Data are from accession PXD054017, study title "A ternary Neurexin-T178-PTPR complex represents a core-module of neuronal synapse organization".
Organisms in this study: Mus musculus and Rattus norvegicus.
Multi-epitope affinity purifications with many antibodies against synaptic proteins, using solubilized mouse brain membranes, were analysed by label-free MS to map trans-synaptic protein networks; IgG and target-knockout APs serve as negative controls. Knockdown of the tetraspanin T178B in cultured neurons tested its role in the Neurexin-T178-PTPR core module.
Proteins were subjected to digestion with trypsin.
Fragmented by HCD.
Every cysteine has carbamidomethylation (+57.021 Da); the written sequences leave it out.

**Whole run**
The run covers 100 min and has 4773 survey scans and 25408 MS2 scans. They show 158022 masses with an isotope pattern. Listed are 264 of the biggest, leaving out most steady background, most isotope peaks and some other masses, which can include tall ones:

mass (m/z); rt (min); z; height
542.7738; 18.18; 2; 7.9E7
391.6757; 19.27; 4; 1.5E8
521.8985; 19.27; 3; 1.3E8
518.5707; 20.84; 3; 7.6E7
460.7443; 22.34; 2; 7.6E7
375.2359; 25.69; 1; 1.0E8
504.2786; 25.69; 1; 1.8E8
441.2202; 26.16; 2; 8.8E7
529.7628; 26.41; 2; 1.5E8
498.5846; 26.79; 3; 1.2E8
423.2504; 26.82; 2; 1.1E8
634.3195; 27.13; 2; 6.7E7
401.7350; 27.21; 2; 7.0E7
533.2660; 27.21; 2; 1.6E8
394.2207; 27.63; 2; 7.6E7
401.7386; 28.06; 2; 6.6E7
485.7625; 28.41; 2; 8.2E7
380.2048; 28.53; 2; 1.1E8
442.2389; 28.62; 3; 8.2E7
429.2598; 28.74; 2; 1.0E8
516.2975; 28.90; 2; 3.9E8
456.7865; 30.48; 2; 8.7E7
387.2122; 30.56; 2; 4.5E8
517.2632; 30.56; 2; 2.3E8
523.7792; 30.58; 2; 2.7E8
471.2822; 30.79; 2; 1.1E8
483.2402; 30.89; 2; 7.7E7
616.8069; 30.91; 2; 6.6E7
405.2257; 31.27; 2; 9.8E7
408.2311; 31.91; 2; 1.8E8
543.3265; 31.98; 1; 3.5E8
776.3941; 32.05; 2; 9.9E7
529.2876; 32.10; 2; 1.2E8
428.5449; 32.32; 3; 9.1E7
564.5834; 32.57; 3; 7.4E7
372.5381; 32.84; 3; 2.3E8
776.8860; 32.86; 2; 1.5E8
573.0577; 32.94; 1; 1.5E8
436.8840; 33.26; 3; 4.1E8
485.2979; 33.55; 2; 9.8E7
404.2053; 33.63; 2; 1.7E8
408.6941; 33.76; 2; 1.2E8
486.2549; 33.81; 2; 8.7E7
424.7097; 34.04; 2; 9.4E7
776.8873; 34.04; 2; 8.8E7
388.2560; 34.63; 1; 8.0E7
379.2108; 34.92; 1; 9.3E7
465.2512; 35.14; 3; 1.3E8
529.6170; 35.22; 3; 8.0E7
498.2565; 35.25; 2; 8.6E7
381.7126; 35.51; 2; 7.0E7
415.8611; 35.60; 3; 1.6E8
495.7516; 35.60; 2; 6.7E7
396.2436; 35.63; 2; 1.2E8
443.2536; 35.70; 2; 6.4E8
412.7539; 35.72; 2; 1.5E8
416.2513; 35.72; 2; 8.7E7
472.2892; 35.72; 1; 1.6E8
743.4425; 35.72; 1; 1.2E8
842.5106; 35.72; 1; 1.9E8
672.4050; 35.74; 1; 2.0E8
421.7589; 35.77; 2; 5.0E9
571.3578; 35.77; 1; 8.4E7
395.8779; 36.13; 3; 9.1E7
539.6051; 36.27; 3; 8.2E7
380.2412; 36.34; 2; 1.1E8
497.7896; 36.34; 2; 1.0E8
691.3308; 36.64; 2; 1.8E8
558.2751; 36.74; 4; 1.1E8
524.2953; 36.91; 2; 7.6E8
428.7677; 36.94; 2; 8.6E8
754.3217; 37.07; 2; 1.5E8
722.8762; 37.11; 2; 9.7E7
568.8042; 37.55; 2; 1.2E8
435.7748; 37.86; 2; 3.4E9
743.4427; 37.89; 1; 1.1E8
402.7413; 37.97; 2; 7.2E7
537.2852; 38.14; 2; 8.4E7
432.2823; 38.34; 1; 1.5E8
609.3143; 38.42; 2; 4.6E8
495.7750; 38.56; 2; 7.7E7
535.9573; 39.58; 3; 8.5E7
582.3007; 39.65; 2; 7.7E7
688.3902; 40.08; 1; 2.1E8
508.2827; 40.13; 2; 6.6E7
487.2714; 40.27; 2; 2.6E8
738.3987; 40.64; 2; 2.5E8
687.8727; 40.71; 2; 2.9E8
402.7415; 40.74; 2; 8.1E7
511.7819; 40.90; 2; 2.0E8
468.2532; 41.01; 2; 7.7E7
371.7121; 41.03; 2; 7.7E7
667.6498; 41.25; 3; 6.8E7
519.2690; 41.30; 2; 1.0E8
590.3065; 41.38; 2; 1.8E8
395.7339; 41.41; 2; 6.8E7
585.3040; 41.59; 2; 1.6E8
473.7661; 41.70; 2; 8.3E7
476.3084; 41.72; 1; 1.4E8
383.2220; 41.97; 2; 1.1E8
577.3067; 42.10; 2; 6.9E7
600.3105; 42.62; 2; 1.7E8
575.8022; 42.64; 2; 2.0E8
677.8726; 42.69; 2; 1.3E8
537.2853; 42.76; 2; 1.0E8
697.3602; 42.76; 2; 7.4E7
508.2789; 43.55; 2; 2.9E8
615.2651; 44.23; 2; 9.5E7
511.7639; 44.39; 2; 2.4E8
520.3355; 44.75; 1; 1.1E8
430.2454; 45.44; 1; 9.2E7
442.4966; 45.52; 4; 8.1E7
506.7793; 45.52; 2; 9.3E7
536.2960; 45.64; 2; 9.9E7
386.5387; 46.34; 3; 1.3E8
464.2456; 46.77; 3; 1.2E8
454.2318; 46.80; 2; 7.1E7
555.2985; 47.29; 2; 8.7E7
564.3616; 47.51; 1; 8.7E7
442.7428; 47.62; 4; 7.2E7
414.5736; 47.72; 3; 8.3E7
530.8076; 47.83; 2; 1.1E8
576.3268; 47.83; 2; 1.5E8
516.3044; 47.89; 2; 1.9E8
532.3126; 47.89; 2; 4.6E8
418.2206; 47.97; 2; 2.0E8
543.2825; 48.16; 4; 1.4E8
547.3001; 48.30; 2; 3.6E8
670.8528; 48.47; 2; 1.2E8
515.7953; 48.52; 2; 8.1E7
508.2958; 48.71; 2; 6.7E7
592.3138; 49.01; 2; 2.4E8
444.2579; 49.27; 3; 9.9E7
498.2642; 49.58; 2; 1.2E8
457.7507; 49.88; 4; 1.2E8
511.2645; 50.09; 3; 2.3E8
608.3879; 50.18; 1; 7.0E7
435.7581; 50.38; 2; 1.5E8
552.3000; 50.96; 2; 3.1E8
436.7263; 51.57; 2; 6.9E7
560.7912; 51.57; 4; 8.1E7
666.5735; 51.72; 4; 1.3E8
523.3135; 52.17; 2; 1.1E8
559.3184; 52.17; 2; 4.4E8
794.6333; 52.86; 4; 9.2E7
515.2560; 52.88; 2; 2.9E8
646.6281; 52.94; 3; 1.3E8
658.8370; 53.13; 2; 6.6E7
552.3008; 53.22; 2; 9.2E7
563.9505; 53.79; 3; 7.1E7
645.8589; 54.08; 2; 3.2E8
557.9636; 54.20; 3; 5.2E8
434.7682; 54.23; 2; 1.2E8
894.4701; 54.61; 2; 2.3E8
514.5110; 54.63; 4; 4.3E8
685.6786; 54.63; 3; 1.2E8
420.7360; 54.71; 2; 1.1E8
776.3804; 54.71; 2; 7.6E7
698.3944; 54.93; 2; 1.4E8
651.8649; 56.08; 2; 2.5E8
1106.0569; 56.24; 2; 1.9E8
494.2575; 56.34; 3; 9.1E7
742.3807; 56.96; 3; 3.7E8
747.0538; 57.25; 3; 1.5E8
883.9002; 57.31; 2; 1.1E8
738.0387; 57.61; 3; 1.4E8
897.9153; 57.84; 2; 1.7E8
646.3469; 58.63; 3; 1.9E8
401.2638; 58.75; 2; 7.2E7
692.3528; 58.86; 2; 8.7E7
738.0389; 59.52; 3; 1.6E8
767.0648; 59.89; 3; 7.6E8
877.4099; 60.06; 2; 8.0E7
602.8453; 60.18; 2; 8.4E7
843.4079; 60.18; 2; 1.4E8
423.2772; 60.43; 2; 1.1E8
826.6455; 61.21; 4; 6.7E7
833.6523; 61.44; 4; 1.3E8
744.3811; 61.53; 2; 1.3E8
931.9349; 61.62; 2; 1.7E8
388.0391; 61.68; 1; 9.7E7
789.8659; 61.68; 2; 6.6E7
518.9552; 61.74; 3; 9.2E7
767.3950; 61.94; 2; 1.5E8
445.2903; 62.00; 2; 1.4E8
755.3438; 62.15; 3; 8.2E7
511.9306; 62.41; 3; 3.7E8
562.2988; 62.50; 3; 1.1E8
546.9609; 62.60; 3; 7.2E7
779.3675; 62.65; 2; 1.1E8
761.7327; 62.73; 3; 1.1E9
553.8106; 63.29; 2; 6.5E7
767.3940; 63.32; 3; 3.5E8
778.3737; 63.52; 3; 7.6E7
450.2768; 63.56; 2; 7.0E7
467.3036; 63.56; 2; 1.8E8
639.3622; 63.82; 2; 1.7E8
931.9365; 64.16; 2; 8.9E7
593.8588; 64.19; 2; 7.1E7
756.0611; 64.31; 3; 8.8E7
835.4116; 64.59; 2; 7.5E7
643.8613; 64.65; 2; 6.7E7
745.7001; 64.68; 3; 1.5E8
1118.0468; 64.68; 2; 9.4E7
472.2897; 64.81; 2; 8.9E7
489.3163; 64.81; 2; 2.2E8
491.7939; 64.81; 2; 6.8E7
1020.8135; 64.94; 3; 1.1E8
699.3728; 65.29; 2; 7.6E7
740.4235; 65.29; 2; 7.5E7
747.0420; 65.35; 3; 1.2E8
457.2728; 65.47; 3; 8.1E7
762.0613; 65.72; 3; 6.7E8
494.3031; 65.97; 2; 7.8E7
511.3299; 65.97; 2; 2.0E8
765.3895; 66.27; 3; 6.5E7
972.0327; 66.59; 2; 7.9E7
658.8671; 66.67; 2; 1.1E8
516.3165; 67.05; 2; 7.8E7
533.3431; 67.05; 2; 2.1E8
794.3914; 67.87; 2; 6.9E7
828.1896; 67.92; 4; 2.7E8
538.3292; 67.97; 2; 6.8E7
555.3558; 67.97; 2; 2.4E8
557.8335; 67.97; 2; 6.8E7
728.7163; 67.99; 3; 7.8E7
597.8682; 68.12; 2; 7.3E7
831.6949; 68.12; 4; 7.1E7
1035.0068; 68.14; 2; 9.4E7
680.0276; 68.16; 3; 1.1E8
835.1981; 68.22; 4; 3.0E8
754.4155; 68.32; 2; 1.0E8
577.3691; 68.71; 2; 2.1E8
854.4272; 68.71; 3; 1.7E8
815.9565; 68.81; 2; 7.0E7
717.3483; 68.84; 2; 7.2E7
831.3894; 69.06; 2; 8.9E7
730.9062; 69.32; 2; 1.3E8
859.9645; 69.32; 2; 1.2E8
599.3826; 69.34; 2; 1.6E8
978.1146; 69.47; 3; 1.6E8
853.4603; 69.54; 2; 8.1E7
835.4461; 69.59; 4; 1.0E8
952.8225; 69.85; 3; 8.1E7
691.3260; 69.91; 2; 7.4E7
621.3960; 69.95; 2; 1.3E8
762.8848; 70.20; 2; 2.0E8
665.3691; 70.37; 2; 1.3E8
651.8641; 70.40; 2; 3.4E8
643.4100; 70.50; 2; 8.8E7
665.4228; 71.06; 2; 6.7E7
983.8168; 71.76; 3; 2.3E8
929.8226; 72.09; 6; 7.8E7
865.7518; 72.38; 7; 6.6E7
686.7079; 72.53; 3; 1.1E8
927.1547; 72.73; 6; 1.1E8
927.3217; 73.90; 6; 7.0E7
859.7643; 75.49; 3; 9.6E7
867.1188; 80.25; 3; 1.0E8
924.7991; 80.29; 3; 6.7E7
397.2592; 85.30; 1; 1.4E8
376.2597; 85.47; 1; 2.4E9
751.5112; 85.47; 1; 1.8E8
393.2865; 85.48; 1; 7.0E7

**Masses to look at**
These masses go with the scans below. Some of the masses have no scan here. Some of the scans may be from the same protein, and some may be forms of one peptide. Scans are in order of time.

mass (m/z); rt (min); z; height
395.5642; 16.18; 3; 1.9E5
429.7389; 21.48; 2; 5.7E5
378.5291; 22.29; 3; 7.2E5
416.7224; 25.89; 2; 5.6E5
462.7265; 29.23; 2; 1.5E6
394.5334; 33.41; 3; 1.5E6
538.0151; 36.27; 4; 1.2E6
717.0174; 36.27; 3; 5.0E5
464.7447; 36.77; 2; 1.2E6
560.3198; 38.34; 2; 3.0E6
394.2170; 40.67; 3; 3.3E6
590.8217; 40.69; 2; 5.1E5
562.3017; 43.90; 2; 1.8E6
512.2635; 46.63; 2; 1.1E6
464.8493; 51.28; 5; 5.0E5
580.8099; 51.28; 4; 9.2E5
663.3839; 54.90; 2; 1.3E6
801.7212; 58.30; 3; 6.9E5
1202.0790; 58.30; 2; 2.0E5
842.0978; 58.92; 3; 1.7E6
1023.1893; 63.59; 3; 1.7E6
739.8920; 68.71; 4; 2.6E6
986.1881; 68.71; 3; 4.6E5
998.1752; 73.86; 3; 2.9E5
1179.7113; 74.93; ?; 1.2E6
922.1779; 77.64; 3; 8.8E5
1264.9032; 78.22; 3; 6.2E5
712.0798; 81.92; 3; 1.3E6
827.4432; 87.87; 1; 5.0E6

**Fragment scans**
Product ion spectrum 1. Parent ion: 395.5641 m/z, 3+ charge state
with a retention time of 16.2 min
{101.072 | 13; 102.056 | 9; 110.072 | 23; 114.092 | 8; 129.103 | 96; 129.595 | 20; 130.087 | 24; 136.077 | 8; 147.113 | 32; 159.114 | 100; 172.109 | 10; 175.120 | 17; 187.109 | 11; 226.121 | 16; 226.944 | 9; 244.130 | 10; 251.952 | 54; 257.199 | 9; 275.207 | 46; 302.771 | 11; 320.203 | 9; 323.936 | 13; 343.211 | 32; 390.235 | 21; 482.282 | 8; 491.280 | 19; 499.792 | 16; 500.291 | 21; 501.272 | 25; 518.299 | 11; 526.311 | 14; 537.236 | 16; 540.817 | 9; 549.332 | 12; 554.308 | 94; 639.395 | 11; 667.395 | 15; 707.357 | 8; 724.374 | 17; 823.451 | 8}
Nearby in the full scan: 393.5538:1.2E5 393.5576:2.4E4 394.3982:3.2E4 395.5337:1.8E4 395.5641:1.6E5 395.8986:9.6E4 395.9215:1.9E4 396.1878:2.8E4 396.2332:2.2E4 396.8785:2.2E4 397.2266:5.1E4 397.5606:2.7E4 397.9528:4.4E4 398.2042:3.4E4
Interpreted peaks:
147.113	y1
275.207	y2
390.235	y3
518.299	y4
499.792	y8^2
549.332	y9^2
187.109	b2
343.211	b3
172.109	b3^2
554.308	b5
667.395	b6
129.103	y1-H2O
130.087	y1-NH3
257.199	y2-H2O
129.595	y2-NH3^2
500.291	y4-H2O
501.272	y4-NH3
491.280	y8-NH3^2
540.817	y9-NH3^2
159.114	a2
526.311	a5
639.395	a6
244.130	internal-DK
101.072	immonium Q
Rank 1: SVRPNLQDKK
ID confidence: 99%
Source protein: Sorbin and SH3 domain-containing protein 2 (Sorbs2, O35413, Rattus norvegicus)

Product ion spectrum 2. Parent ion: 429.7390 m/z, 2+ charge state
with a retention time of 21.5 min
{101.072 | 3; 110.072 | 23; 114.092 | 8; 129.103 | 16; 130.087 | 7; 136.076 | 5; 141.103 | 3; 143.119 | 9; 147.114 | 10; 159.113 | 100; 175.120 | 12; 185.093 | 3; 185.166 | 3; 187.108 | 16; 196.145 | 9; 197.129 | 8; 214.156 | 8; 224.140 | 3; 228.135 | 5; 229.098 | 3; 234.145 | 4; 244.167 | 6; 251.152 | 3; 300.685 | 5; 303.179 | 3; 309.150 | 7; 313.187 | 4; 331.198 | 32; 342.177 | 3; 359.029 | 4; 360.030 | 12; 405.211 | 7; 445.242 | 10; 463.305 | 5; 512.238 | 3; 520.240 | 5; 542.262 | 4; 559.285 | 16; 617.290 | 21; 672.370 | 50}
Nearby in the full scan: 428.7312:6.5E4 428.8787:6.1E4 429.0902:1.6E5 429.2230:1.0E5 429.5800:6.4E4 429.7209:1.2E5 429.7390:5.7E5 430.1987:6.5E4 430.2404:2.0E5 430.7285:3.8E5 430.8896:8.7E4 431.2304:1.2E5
Interpreted peaks:
147.114	y1
234.145	y2
331.198	y3
445.242	y4
559.285	y5
672.370	y6
187.108	b2
129.103	y1-H2O
130.087	y1-NH3
313.187	y3-H2O
542.262	y5-NH3
159.113	a2
185.093	internal-PS
228.135	internal-LN
342.177	internal-LNN
Rank 1: SVLNNPSK
ID confidence: 99%
Source protein: Voltage-dependent L-type calcium channel subunit beta-1 (Cacnb1, Q8R3Z5, Mus musculus) (or a close relative)

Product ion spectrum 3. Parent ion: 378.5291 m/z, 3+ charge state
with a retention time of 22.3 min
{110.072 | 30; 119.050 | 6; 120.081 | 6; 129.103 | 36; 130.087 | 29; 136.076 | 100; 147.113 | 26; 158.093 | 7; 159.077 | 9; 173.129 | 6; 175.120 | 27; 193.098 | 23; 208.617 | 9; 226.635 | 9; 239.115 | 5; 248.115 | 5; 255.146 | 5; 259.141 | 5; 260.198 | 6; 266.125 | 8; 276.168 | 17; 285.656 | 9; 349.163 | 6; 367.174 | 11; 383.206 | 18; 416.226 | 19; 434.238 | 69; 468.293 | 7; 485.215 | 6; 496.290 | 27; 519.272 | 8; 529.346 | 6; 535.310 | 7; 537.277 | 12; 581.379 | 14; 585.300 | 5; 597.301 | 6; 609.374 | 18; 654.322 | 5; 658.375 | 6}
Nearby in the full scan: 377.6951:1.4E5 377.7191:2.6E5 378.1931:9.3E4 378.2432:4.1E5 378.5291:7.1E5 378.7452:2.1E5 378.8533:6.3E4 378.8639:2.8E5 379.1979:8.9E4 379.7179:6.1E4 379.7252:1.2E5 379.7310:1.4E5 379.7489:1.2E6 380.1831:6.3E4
Interpreted peaks:
175.120	y1
276.168	y2
434.238	y4
597.301	y5
654.322	y6
266.125	b3
367.174	b4
537.277	b6
158.093	y1-NH3
259.141	y2-NH3
416.226	y4-H2O
208.617	y4-H2O^2
248.115	b3-H2O
349.163	b4-H2O
519.272	b6-H2O
159.077	internal-GT
239.115	internal-HT
110.072	immonium H
136.076	immonium Y
Rank 1: GAHTIGYGTTR
ID confidence: 99%
Source protein: Leucine-rich repeat transmembrane protein FLRT1 (Flrt1, Q6RKD8, Mus musculus)

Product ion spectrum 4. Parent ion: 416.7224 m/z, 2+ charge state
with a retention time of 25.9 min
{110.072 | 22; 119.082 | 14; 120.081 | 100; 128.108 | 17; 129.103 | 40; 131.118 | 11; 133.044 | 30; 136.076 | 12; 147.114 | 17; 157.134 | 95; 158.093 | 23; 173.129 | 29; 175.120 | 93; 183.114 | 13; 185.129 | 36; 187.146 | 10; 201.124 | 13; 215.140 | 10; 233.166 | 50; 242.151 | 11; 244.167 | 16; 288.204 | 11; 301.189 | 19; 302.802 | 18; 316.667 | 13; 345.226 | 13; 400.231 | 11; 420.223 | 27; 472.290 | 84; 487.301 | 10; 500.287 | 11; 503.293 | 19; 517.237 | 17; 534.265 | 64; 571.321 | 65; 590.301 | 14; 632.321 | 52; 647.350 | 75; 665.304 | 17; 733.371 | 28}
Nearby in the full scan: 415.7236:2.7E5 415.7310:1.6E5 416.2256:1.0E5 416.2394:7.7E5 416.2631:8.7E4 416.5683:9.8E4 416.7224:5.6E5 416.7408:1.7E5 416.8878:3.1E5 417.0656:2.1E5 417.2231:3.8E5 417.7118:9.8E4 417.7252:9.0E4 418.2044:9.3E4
Interpreted peaks:
175.120	y1
472.290	y4
632.321	y5
316.667	y5^2
201.124	b2
158.093	y1-NH3
183.114	b2-H2O
173.129	a2
133.044	immonium C(cam)
Rank 1: LSCLPSR
ID confidence: 35%
Competing matches: another sequence or form, probability 65%
Source protein: Uncharacterized protein (LOC120097457, E9PSJ8, Rattus norvegicus), if the peptide is right

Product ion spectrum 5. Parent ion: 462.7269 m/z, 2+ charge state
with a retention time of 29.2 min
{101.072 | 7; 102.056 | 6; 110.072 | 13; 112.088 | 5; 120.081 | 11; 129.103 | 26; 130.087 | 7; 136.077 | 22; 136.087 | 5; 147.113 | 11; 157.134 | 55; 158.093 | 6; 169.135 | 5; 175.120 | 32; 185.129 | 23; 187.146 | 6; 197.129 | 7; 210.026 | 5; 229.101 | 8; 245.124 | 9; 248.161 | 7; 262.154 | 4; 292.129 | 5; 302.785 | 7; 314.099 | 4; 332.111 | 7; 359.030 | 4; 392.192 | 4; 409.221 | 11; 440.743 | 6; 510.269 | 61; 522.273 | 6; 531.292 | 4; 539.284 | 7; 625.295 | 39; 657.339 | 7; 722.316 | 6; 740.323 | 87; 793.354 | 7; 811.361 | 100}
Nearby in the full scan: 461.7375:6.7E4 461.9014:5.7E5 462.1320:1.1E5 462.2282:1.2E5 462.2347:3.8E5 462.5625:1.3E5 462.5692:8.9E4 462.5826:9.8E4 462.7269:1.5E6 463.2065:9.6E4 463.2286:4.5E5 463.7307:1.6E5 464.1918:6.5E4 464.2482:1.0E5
Interpreted peaks:
175.120	y1
262.154	y2
409.221	y3
510.269	y4
625.295	y5
740.323	y6
811.361	y7
185.129	b2
158.093	y1-NH3
245.124	y2-NH3
392.192	y3-NH3
722.316	y6-H2O
793.354	y7-H2O
157.134	a2
314.099	internal-DDT-H2O
332.111	internal-DDT
112.088	immonium R-NH3
120.081	immonium F
Rank 1: IADDTFSR
ID confidence: 99%
Source protein: Leucine-rich repeat transmembrane protein FLRT1 (Flrt1, Q6RKD8, Mus musculus)

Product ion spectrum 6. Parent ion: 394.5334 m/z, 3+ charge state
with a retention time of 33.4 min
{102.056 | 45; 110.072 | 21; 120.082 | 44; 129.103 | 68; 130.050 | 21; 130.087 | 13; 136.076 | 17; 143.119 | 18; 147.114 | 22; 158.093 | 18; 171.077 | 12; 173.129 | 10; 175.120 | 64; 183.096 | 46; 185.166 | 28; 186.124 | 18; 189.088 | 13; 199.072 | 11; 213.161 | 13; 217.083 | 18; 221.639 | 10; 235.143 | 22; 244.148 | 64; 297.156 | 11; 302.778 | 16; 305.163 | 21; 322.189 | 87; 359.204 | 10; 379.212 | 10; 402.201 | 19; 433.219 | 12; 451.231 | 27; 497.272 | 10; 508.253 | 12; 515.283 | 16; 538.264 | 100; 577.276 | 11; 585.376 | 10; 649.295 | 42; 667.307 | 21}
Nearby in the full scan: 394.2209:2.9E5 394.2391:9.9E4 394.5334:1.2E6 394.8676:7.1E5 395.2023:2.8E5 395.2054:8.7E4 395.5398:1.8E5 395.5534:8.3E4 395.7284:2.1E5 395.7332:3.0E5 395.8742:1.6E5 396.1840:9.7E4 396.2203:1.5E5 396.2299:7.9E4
Interpreted peaks:
175.120	y1
322.189	y2
451.231	y3
538.264	y4
667.307	y5
186.124	b2
402.201	b4
515.283	b5
158.093	y1-NH3
305.163	y2-NH3
433.219	y3-H2O
649.295	y5-H2O
297.156	b3-H2O
497.272	b5-H2O
189.088	internal-ES-CO
199.072	internal-ES-H2O
217.083	internal-ES
102.056	immonium E
120.082	immonium F
Rank 1: GKESLESEFR
ID confidence: 99%
Source protein: Exocyst complex component 7 (Exoc7, O54922, Rattus norvegicus)

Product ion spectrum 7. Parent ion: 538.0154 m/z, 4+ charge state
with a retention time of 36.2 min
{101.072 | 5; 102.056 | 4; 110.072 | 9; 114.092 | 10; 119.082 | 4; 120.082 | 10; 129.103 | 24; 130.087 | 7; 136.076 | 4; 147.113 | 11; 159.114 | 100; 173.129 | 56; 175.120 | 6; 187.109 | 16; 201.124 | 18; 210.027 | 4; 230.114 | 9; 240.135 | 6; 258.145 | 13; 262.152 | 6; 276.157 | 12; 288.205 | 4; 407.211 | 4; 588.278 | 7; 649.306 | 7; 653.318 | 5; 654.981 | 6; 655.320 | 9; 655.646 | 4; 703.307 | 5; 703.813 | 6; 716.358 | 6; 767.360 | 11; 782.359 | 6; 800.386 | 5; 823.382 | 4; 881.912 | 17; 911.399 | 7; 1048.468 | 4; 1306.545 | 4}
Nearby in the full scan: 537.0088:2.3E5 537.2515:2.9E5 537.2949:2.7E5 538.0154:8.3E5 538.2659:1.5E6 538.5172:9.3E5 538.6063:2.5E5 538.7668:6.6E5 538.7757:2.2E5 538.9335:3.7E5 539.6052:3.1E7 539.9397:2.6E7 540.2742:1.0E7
Interpreted peaks:
147.113	y1
276.157	y2
653.318	y5
782.359	y6
911.399	y7
1048.468	y8
1306.545	y10
703.307	y11^2
767.360	y12^2
881.912	y14^2
588.278	y14^3
654.981	y16^3
187.109	b2
129.103	y1-H2O
130.087	y1-NH3
258.145	y2-H2O
159.114	a2
173.129	internal-VT-CO
201.124	internal-VT
230.114	internal-TQ
101.072	immonium Q
102.056	immonium E
110.072	immonium H
120.082	immonium F
655.320	y16^3 13C
703.813	y11^2 13C
Rank 1: SVTVTQKVEEHEETFEEK
ID confidence: 99%
Source protein: Neurofilament medium polypeptide (Nefm, P12839, Rattus norvegicus)

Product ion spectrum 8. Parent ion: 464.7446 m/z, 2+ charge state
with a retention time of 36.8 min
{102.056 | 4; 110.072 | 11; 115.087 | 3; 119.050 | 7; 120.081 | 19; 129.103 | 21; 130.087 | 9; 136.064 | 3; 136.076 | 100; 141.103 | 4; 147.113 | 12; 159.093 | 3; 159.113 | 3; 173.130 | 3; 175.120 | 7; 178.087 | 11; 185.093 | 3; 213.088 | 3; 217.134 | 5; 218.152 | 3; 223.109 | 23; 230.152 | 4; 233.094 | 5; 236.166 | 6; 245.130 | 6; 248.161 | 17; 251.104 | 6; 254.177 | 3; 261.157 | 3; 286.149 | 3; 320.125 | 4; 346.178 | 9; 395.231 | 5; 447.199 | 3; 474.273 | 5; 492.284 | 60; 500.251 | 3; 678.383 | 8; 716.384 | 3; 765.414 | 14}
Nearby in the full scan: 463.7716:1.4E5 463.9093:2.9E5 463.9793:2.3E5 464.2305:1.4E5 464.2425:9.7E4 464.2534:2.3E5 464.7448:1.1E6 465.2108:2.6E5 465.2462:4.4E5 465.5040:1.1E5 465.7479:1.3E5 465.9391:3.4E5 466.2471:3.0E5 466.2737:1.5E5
Interpreted peaks:
147.113	y1
248.161	y2
395.231	y3
492.284	y4
678.383	y6
765.414	y7
251.104	b2
129.103	y1-H2O
130.087	y1-NH3
230.152	y2-H2O
474.273	y4-H2O
233.094	b2-H2O
320.125	b3-H2O
223.109	a2
217.134	internal-PF-CO
245.130	internal-PF
346.178	internal-PFT
120.081	immonium F
136.076	immonium Y
Rank 1: YSSVPFTK
ID confidence: 99%
Source protein: Exocyst complex component 7 (Exoc7, O54922, Rattus norvegicus)

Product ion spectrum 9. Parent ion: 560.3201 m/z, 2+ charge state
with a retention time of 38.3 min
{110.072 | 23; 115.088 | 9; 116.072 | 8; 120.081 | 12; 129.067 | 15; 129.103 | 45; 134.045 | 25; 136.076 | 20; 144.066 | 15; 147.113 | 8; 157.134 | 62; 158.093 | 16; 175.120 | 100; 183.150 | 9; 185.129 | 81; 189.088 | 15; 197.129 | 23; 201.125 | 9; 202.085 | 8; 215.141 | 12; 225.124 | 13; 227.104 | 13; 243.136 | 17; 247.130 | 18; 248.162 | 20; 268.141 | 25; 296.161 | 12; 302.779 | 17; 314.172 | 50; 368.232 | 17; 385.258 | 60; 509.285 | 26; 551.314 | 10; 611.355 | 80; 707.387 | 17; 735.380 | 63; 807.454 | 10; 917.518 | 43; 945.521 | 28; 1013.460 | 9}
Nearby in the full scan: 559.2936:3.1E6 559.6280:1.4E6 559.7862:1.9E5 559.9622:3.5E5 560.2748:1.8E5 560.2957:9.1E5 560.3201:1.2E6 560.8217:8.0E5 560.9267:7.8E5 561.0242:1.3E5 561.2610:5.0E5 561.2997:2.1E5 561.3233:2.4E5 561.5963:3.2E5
Interpreted peaks:
175.120	y1
385.258	y3
611.355	y5
225.124	b2
296.161	b3
509.285	b5
735.380	b7
945.521	b9
158.093	y1-NH3
368.232	y3-NH3
807.454	y7-NH3
197.129	a2
707.387	a7
551.314	precursor-H2O^2
129.067	internal-AG
157.134	internal-LA-CO
185.129	internal-LA
227.104	internal-PE
Rank 1: (pyro)-QLAGRPEPLR
ID confidence: 99%
Source protein: Protein tweety homolog (Ttyh3, D4A383, Rattus norvegicus)

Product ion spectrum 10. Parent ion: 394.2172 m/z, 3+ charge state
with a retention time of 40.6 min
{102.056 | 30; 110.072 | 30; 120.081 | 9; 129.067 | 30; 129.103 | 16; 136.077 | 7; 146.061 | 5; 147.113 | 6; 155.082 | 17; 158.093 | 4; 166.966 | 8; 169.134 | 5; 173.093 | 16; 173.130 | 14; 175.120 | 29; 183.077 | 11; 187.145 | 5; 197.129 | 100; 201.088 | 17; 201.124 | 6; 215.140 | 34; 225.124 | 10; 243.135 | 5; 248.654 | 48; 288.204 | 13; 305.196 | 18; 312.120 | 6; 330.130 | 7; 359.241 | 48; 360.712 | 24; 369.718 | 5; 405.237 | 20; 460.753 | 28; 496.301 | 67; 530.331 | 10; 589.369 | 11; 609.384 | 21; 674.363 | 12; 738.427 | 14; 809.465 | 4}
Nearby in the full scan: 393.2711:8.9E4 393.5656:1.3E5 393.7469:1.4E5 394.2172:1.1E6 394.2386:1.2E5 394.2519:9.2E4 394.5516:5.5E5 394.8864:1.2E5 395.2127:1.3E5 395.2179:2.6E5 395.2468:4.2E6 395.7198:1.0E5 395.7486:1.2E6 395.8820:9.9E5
Interpreted peaks:
175.120	y1
288.204	y2
359.241	y3
496.301	y4
248.654	y4^2
609.384	y5
305.196	y5^2
738.427	y6
369.718	y6^2
809.465	y7
405.237	y7^2
243.135	b2
158.093	y1-NH3
360.712	y6-H2O^2
460.753	y8-H2O^2
225.124	b2-H2O
102.056	a1
215.140	a2
173.093	internal-EA-CO
183.077	internal-EA-H2O
201.088	internal-EA
312.120	internal-EAE-H2O
330.130	internal-EAE
110.072	immonium H
Rank 1: EIEAEIHALR
ID confidence: 99%
Source protein: Neurofilament medium polypeptide (Nefm, P12839, Rattus norvegicus)

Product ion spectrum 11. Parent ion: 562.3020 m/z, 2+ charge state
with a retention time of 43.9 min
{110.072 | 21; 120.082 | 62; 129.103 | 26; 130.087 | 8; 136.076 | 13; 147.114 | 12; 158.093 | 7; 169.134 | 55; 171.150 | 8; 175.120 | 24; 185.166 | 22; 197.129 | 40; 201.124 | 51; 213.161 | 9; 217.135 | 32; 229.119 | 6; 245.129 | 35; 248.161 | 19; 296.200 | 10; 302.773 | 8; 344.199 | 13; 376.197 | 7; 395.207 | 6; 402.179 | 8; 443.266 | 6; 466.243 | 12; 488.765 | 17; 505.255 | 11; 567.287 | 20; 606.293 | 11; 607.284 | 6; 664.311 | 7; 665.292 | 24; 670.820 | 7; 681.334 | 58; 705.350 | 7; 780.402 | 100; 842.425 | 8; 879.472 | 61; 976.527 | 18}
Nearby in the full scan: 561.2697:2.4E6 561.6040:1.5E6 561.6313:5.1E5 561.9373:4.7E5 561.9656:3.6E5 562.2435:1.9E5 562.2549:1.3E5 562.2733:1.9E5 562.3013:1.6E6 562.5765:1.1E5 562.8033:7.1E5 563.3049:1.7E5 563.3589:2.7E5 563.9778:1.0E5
Interpreted peaks:
175.120	y1
395.207	y3
466.243	y4
567.287	y5
681.334	y6
780.402	y7
879.472	y8
976.527	y9
488.765	y9^2
245.129	b2
344.199	b3
443.266	b4
158.093	y1-NH3
664.311	y6-NH3
217.135	a2
169.134	internal-PV-CO
197.129	internal-PV
296.200	internal-PVV
120.082	immonium F
136.076	immonium Y
Rank 1: FPVVNTAYGR
ID confidence: 99%
Source protein: Neuroligin-2 (Nlgn2, Q69ZK9, Mus musculus)

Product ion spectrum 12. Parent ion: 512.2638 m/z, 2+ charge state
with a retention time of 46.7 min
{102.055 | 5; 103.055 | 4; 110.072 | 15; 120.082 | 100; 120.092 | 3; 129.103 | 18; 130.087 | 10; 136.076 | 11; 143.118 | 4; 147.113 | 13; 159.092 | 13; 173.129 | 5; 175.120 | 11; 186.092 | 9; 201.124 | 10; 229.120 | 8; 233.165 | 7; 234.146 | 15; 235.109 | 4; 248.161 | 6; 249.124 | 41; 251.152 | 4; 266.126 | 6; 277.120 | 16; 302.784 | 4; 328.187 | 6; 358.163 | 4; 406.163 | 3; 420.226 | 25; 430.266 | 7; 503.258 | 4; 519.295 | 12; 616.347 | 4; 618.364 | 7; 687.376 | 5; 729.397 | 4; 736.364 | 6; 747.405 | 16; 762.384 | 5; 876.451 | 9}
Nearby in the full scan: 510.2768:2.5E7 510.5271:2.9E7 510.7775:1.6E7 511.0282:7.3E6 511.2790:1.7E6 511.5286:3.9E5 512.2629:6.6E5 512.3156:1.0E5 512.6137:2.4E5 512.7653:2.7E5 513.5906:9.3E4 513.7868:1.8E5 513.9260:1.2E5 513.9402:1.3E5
Interpreted peaks:
147.113	y1
234.146	y2
420.226	y3
519.295	y4
618.364	y5
747.405	y6
876.451	y7
277.120	b2
406.163	b3
129.103	y1-H2O
130.087	y1-NH3
729.397	y6-H2O
249.124	a2
503.258	precursor-H2O^2
201.124	internal-EV-CO
229.120	internal-EV
328.187	internal-EVV
358.163	internal-EEV
102.055	immonium E
120.082	immonium F
159.092	immonium W
Rank 1: FEEVVWSK
ID confidence: 99%
Source protein: Neuroligin-2 (Nlgn2, Q69ZK9, Mus musculus)

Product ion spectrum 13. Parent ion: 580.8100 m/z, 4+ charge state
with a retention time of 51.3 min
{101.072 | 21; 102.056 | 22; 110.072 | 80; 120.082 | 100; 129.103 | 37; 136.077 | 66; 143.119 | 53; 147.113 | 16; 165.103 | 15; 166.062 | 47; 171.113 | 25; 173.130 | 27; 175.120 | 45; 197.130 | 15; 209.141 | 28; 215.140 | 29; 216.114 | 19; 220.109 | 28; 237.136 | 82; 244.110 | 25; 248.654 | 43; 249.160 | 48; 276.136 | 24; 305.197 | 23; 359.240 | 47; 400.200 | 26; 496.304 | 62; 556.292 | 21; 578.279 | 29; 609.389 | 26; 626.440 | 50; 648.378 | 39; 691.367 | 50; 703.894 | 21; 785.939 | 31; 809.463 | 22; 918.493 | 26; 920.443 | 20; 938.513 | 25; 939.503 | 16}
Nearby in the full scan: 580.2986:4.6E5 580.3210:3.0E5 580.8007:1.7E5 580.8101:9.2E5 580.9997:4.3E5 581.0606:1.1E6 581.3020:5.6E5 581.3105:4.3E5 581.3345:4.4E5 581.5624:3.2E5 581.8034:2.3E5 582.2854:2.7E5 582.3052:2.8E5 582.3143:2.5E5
Compared with scan 10, the neutral mass is about 1139.58 Da heavier. Shared peaks include that scan's y1, y3, y4, y4^2, y5, y5^2 and y7.
Interpreted peaks:
175.120	y1
359.240	y3
496.304	y4
248.654	y4^2
609.389	y5
305.197	y5^2
809.463	y7
938.513	y8
237.136	b2
400.200	b3
209.141	a2
101.072	immonium Q
102.056	immonium E
110.072	immonium H
136.077	immonium Y
Rank 1: VHYLEQQNKEIEAEIHALR
ID confidence: 90%
Source protein: Neurofilament medium polypeptide (Nefm, P12839, Rattus norvegicus)

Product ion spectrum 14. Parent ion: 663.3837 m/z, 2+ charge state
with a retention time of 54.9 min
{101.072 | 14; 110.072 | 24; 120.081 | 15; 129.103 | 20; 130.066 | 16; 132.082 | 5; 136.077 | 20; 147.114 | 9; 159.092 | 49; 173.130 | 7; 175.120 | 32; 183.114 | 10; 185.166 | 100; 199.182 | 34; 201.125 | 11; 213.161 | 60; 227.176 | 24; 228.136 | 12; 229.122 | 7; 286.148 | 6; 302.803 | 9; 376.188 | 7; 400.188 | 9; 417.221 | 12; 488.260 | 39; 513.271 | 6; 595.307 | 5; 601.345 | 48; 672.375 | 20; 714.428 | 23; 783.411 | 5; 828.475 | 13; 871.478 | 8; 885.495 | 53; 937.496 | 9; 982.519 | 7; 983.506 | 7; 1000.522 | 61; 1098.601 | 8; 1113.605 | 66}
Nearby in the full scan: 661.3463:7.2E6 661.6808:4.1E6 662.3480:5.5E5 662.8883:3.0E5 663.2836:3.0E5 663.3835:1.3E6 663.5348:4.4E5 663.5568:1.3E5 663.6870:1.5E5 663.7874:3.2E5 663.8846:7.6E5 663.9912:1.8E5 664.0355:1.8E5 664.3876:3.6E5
Interpreted peaks:
175.120	y1
417.221	y3
488.260	y4
601.345	y5
714.428	y6
828.475	y7
885.495	y8
1000.522	y9
1113.605	y10
213.161	b2
982.519	y9-H2O
595.307	b6-NH3
185.166	a2
199.182	internal-LL-CO
201.125	internal-LD-CO
227.176	internal-LL
228.136	internal-NL
229.122	internal-LD
101.072	immonium Q
Rank 1: LVLDGNLLANQR
ID confidence: 99%
Source protein: Leucine-rich repeat transmembrane protein FLRT1 (Flrt1, Q6RKD8, Mus musculus)

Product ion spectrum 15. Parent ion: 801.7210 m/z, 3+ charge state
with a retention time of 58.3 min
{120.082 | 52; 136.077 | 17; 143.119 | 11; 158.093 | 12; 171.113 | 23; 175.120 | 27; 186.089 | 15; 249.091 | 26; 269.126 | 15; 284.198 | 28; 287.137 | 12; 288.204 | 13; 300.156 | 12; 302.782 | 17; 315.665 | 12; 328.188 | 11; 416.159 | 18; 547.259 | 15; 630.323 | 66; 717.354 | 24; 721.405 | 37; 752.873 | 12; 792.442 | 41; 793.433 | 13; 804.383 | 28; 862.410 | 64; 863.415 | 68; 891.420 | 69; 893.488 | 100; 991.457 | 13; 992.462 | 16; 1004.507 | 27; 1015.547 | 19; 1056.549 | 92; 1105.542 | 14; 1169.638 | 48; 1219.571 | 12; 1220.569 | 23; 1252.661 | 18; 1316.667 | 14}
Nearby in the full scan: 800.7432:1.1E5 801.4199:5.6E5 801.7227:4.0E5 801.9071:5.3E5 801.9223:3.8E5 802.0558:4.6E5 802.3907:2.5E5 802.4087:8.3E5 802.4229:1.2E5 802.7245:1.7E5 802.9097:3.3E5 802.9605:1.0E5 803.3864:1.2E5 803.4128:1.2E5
Interpreted peaks:
175.120	y1
630.323	y6
315.665	y6^2
717.354	y7
804.383	y8
891.420	y9
1004.507	y10
300.156	b3
158.093	y1-NH3
120.082	immonium F
Rank 1: ADLPGSSSTFTTSFISSSPSSPSR
ID confidence: 90%
Source protein: Sorbin and SH3 domain-containing protein 2 (Sorbs2, O35413, Rattus norvegicus)

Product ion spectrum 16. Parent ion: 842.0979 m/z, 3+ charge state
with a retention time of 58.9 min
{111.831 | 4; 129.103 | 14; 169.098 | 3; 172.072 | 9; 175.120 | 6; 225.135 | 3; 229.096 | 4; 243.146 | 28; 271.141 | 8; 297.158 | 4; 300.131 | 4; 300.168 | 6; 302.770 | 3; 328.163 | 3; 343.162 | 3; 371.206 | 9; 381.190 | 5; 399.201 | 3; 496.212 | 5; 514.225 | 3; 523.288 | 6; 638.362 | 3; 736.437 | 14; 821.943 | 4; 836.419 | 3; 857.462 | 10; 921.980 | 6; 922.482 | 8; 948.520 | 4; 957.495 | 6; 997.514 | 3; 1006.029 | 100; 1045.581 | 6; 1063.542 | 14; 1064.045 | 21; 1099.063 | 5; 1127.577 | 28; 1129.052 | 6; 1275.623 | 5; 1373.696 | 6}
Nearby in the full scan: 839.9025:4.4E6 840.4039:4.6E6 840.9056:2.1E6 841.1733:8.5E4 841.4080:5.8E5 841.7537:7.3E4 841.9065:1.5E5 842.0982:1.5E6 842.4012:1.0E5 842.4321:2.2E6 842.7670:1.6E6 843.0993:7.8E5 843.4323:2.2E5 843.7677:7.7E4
Interpreted peaks:
175.120	y1
736.437	y6
948.520	y8
1045.581	y9
523.288	y9^2
1373.696	y12
821.943	y14^2
857.462	y15^2
921.980	y16^2
957.495	y17^2
1006.029	y18^2
1063.542	y19^2
1099.063	y20^2
1127.577	y21^2
172.072	b3
271.141	b4
328.163	b5
399.201	b6
514.225	b7
997.514	y18-NH3^2
381.190	b6-H2O
496.212	b7-H2O
243.146	a4
300.168	a5
371.206	a6
836.419	precursor-NH3^3
169.098	internal-PA
343.162	internal-VGAD
638.362	internal-PAEALR
922.482	y16^2 13C
1064.045	y19^2 13C
Rank 1: GGGVGADPAEALRPACPPDYTLALR
ID confidence: 99%
Source protein: Neuroligin-2 (Nlgn2, Q69ZK9, Mus musculus)

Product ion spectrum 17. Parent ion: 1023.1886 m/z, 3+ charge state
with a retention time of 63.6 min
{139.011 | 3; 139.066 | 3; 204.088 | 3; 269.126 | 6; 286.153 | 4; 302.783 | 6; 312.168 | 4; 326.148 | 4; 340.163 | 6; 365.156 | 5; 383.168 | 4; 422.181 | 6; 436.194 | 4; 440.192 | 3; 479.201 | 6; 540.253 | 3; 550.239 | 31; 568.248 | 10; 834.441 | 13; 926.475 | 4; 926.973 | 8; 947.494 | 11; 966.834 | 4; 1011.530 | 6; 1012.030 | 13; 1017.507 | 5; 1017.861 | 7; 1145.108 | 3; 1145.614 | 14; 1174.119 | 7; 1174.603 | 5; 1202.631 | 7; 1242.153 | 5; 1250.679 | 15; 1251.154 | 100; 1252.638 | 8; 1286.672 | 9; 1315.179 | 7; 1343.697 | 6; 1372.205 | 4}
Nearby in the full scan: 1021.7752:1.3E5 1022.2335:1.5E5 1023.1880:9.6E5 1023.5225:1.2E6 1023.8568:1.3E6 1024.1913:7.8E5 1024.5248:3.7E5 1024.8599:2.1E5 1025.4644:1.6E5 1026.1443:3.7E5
Interpreted peaks:
926.475	y17^2
1011.530	y19^2
1145.108	y22^2
326.148	b5
383.168	b6
440.192	b7
568.248	b9
1242.153	y25-NH3^2
365.156	b6-H2O
422.181	b7-H2O
479.201	b8-H2O
550.239	b9-H2O
540.253	a9
1017.507	precursor-NH3^3
269.126	internal-GGGP
286.153	internal-ER
340.163	internal-PGGGA
1012.030	y19^2 13C
Rank 1: GGGGPGGGAPGGPGLGLGSLGEERFPVVNTAYGR
ID confidence: 60%
Competing matches: another sequence or form, probability 40%
Source protein: Neuroligin-2 (Nlgn2, Q69ZK9, Mus musculus), if the peptide is right

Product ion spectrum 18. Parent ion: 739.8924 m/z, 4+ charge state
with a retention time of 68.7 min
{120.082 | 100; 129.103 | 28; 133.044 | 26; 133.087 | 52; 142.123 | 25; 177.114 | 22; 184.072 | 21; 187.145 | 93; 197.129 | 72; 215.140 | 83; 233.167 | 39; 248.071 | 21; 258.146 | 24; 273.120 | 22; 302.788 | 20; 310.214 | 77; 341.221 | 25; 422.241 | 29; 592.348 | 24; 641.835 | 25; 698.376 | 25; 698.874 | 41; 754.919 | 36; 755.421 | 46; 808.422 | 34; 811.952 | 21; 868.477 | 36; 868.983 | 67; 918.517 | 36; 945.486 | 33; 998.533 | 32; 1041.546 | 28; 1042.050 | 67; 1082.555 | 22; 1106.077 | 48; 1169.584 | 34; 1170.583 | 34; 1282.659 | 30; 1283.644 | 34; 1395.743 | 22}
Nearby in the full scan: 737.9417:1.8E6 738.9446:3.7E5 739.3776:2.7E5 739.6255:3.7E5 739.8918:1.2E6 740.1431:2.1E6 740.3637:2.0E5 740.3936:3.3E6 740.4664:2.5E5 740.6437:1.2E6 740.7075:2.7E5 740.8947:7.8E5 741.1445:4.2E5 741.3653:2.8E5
Interpreted peaks:
422.241	y3
592.348	y5
808.422	y7
945.486	y8
1082.555	y9
1169.584	y10
1282.659	y11
641.835	y11^2
1395.743	y12
698.376	y12^2
754.919	y13^2
868.477	y15^2
1041.546	y18^2
215.140	b2
129.103	y1-H2O
258.146	y2-NH3
197.129	b2-H2O
310.214	b3-H2O
187.145	a2
248.071	internal-SC
273.120	internal-GSGA
341.221	internal-NLL
120.082	immonium F
133.044	immonium C(cam)
698.874	y12^2 13C
755.421	y13^2 13C
868.983	y15^2 13C
1042.050	y18^2 13C
1170.583	y10 13C
Rank 1: ITIFGSGAGASCVNLLILSHHSEGLFQK
ID confidence: 90%
Source protein: Neuroligin-2 (Nlgn2, Q69ZK9, Mus musculus)

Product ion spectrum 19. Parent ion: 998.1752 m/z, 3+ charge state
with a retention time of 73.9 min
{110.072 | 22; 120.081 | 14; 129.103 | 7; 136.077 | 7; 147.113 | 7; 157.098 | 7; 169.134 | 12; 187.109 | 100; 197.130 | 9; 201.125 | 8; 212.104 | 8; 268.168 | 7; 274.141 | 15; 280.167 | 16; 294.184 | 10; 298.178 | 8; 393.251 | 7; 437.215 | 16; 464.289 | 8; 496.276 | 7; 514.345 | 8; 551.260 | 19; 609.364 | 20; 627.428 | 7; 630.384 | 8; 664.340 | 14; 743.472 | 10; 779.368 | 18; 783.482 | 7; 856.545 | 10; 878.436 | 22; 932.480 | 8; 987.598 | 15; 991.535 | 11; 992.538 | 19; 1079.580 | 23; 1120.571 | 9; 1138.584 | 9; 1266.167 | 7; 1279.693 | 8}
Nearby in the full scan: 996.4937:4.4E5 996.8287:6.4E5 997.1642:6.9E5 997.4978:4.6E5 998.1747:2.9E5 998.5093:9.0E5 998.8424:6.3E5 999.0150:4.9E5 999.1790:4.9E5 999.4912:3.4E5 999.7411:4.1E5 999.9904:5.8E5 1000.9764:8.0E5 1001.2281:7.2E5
Interpreted peaks:
147.113	y1
294.184	y2
393.251	y3
197.130	y3^2
464.289	y4
992.538	y9
1079.580	y10
1279.693	y12
496.276	b5
609.364	b6
129.103	y1-H2O
201.125	a2
298.178	a3
268.168	internal-PLG
274.141	internal-VSS
120.081	immonium F
Rank 1: LDPLGISCVNFDDAPVTVSSNVDLAVFK
ID confidence: 90%
Source protein: 2-oxoglutarate dehydrogenase complex component E1 (Ogdh, A6IKS6, Rattus norvegicus)

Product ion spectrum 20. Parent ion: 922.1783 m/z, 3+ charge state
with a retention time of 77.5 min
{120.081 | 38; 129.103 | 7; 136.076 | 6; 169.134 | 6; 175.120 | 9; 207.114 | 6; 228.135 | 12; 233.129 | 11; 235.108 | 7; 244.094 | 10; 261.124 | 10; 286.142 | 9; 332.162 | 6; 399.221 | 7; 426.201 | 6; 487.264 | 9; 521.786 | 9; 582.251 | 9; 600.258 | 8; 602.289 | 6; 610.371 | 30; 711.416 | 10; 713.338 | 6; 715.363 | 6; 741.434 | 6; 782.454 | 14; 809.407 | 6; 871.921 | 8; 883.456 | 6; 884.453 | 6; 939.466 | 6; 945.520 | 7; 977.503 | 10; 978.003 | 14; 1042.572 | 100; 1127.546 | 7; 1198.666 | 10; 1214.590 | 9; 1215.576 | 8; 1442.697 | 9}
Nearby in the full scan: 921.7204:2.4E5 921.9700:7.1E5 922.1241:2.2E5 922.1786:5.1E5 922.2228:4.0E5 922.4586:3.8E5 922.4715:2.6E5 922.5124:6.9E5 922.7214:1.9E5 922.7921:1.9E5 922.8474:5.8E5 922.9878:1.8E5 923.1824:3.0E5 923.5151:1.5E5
Interpreted peaks:
175.120	y1
610.371	y6
711.416	y7
782.454	y8
945.520	y9
1042.572	y10
521.786	y10^2
1198.666	y12
600.258	b5
883.456	b8
582.251	b5-H2O
809.407	b7-NH3
207.114	internal-YA-CO
228.135	internal-LN
233.129	internal-PY-CO
235.108	internal-YA
244.094	internal-NE
261.124	internal-PY
332.162	internal-PYA
120.081	immonium F
136.076	immonium Y
884.453	b8 13C
Rank 1: ELNNEILGPVVQFLGVPYATPPLGAR
ID confidence: 90%
Source protein: Neuroligin-2 (Nlgn2, Q69ZK9, Mus musculus)

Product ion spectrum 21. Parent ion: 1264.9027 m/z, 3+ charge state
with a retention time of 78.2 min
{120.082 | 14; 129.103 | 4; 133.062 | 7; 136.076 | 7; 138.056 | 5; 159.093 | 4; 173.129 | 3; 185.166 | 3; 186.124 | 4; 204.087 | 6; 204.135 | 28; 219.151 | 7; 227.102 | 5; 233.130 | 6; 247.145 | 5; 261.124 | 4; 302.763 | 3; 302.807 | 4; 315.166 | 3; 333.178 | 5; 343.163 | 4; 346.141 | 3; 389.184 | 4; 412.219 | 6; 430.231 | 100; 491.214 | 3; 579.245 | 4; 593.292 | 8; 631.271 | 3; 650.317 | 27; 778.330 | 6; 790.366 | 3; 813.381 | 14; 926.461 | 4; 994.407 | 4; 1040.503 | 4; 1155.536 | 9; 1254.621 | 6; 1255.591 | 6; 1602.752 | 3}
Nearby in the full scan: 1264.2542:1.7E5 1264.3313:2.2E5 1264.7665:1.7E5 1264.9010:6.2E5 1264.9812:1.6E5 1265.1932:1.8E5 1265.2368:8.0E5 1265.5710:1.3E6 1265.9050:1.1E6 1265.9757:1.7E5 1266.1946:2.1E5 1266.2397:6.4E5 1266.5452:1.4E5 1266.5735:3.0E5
Interpreted peaks:
204.135	y2
333.178	y3
430.231	y4
593.292	y5
650.317	y6
813.381	y7
926.461	y8
1040.503	y9
1155.536	y10
1602.752	y14
247.145	b2
491.214	b4
778.330	b7
994.407	b9
129.103	y1-H2O
186.124	y2-H2O
315.166	y3-H2O
412.219	y4-H2O
1255.591	y23-H2O^2
631.271	b6-H2O
219.151	a2
227.102	internal-PE
233.130	internal-YP-CO
261.124	internal-YP
343.163	internal-DNL
120.082	immonium F
136.076	immonium Y
Rank 1: FVEDSAESEDGVSASAFDFTVSNFVDNLYGYPEGK
ID confidence: 90%
Source protein: Neuroligin-2 (Nlgn2, Q69ZK9, Mus musculus)

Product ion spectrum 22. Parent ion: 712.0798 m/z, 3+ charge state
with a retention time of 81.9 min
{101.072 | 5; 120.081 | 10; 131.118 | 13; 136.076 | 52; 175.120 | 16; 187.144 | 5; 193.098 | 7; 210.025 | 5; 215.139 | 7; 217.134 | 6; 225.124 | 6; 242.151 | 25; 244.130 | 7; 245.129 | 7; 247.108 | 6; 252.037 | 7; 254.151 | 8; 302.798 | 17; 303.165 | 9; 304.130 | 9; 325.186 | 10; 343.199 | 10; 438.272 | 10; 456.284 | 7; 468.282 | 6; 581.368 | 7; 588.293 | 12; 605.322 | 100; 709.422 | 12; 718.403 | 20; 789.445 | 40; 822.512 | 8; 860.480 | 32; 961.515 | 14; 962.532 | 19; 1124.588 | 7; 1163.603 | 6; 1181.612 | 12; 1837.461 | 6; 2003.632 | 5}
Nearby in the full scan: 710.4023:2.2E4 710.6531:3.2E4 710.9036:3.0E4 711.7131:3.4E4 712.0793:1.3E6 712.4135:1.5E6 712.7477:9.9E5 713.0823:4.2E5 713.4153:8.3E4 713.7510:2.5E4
Interpreted peaks:
175.120	y1
605.322	y4
303.165	y4^2
718.403	y5
789.445	y6
860.480	y7
1124.588	y9
1181.612	y10
242.151	b2
343.199	b3
456.284	b4
588.293	y4-NH3
1163.603	y10-H2O
225.124	b2-NH3
325.186	b3-H2O
438.272	b4-H2O
709.422	b7-H2O
822.512	b8-H2O
187.144	internal-TL-CO
215.139	internal-TL
217.134	internal-PF-CO
244.130	internal-TAA
245.129	internal-PF
101.072	immonium Q
120.081	immonium F
136.076	immonium Y
Rank 1: LQTLLGTLLGYTAAIPFWR
ID confidence: 99%
Source protein: Protein tweety homolog (Ttyh3, D4A383, Rattus norvegicus)

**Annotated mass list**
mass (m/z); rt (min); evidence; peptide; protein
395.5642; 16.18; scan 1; SVRPNLQDKK; Sorbs2
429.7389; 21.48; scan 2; SVLNNPSK; Cacnb1 (or a close relative)
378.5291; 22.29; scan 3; GAHTIGYGTTR; Flrt1
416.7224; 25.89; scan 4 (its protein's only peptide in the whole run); LSCLPSR (only a guess); Uncharacterized protein (E9PSJ8), if the peptide is right (rests on one peptide)
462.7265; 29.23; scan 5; IADDTFSR; Flrt1
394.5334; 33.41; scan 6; GKESLESEFR; Exoc7
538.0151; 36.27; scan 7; SVTVTQKVEEHEETFEEK; Nefm
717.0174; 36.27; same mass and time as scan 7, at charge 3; SVTVTQKVEEHEETFEEK; Nefm
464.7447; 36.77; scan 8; YSSVPFTK; Exoc7
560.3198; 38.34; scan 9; (pyro)-QLAGRPEPLR; Ttyh3
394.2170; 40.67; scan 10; EIEAEIHALR; Nefm
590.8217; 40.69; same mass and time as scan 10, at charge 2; EIEAEIHALR; Nefm
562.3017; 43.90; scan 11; FPVVNTAYGR; Nlgn2
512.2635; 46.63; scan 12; FEEVVWSK; Nlgn2
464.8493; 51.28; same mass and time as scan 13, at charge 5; VHYLEQQNKEIEAEIHALR; Nefm
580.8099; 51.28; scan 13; VHYLEQQNKEIEAEIHALR; Nefm
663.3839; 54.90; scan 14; LVLDGNLLANQR; Flrt1
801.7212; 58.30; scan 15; ADLPGSSSTFTTSFISSSPSSPSR; Sorbs2
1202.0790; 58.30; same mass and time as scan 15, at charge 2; ADLPGSSSTFTTSFISSSPSSPSR; Sorbs2
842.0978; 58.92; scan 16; GGGVGADPAEALRPACPPDYTLALR; Nlgn2
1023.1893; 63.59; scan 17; GGGGPGGGAPGGPGLGLGSLGEERFPVVNTAYGR (uncertain); Nlgn2, if the peptide is right
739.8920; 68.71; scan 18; ITIFGSGAGASCVNLLILSHHSEGLFQK; Nlgn2
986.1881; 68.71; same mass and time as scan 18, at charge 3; ITIFGSGAGASCVNLLILSHHSEGLFQK; Nlgn2
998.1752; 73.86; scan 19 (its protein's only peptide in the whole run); LDPLGISCVNFDDAPVTVSSNVDLAVFK; Ogdh (rests on one peptide)
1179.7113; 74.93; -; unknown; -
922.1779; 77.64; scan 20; ELNNEILGPVVQFLGVPYATPPLGAR; Nlgn2
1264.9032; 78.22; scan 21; FVEDSAESEDGVSASAFDFTVSNFVDNLYGYPEGK; Nlgn2
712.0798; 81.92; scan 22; LQTLLGTLLGYTAAIPFWR; Ttyh3
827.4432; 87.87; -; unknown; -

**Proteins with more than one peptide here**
- Scans 1 and 15: 2 peptides of Sorbin and SH3 domain-containing protein 2 (Sorbs2, O35413, Rattus norvegicus). These scans cover residues 72-81 and 377-400 of its 1196 residues.
- Scans 3, 5 and 14: 3 peptides of Leucine-rich repeat transmembrane protein FLRT1 (Flrt1, Q6RKD8, Mus musculus). These scans cover residues 227-246 and 649-659 of its 674 residues.
- Scans 6 and 8: 2 peptides of Exocyst complex component 7 (Exoc7, O54922, Rattus norvegicus). These scans cover residues 146-155 and 621-628 of its 653 residues.
- Scans 7, 10 and 13: 3 peptides of Neurofilament medium polypeptide (Nefm, P12839, Rattus norvegicus). These scans cover residues 118-136 and 806-823 of its 846 residues.
- Scans 9 and 22: 2 peptides of Protein tweety homolog (Ttyh3, D4A383, Rattus norvegicus). These scans cover residues 157-166 and 171-189 of its 524 residues.
- Scans 11, 12, 16, 18, 20 and 21: 6 peptides of Neuroligin-2 (Nlgn2, Q69ZK9, Mus musculus). These scans cover residues 41-50, 57-82, 259-286, 390-424, 565-572 and 751-775 of its 836 residues. Scan 17 may belong here too.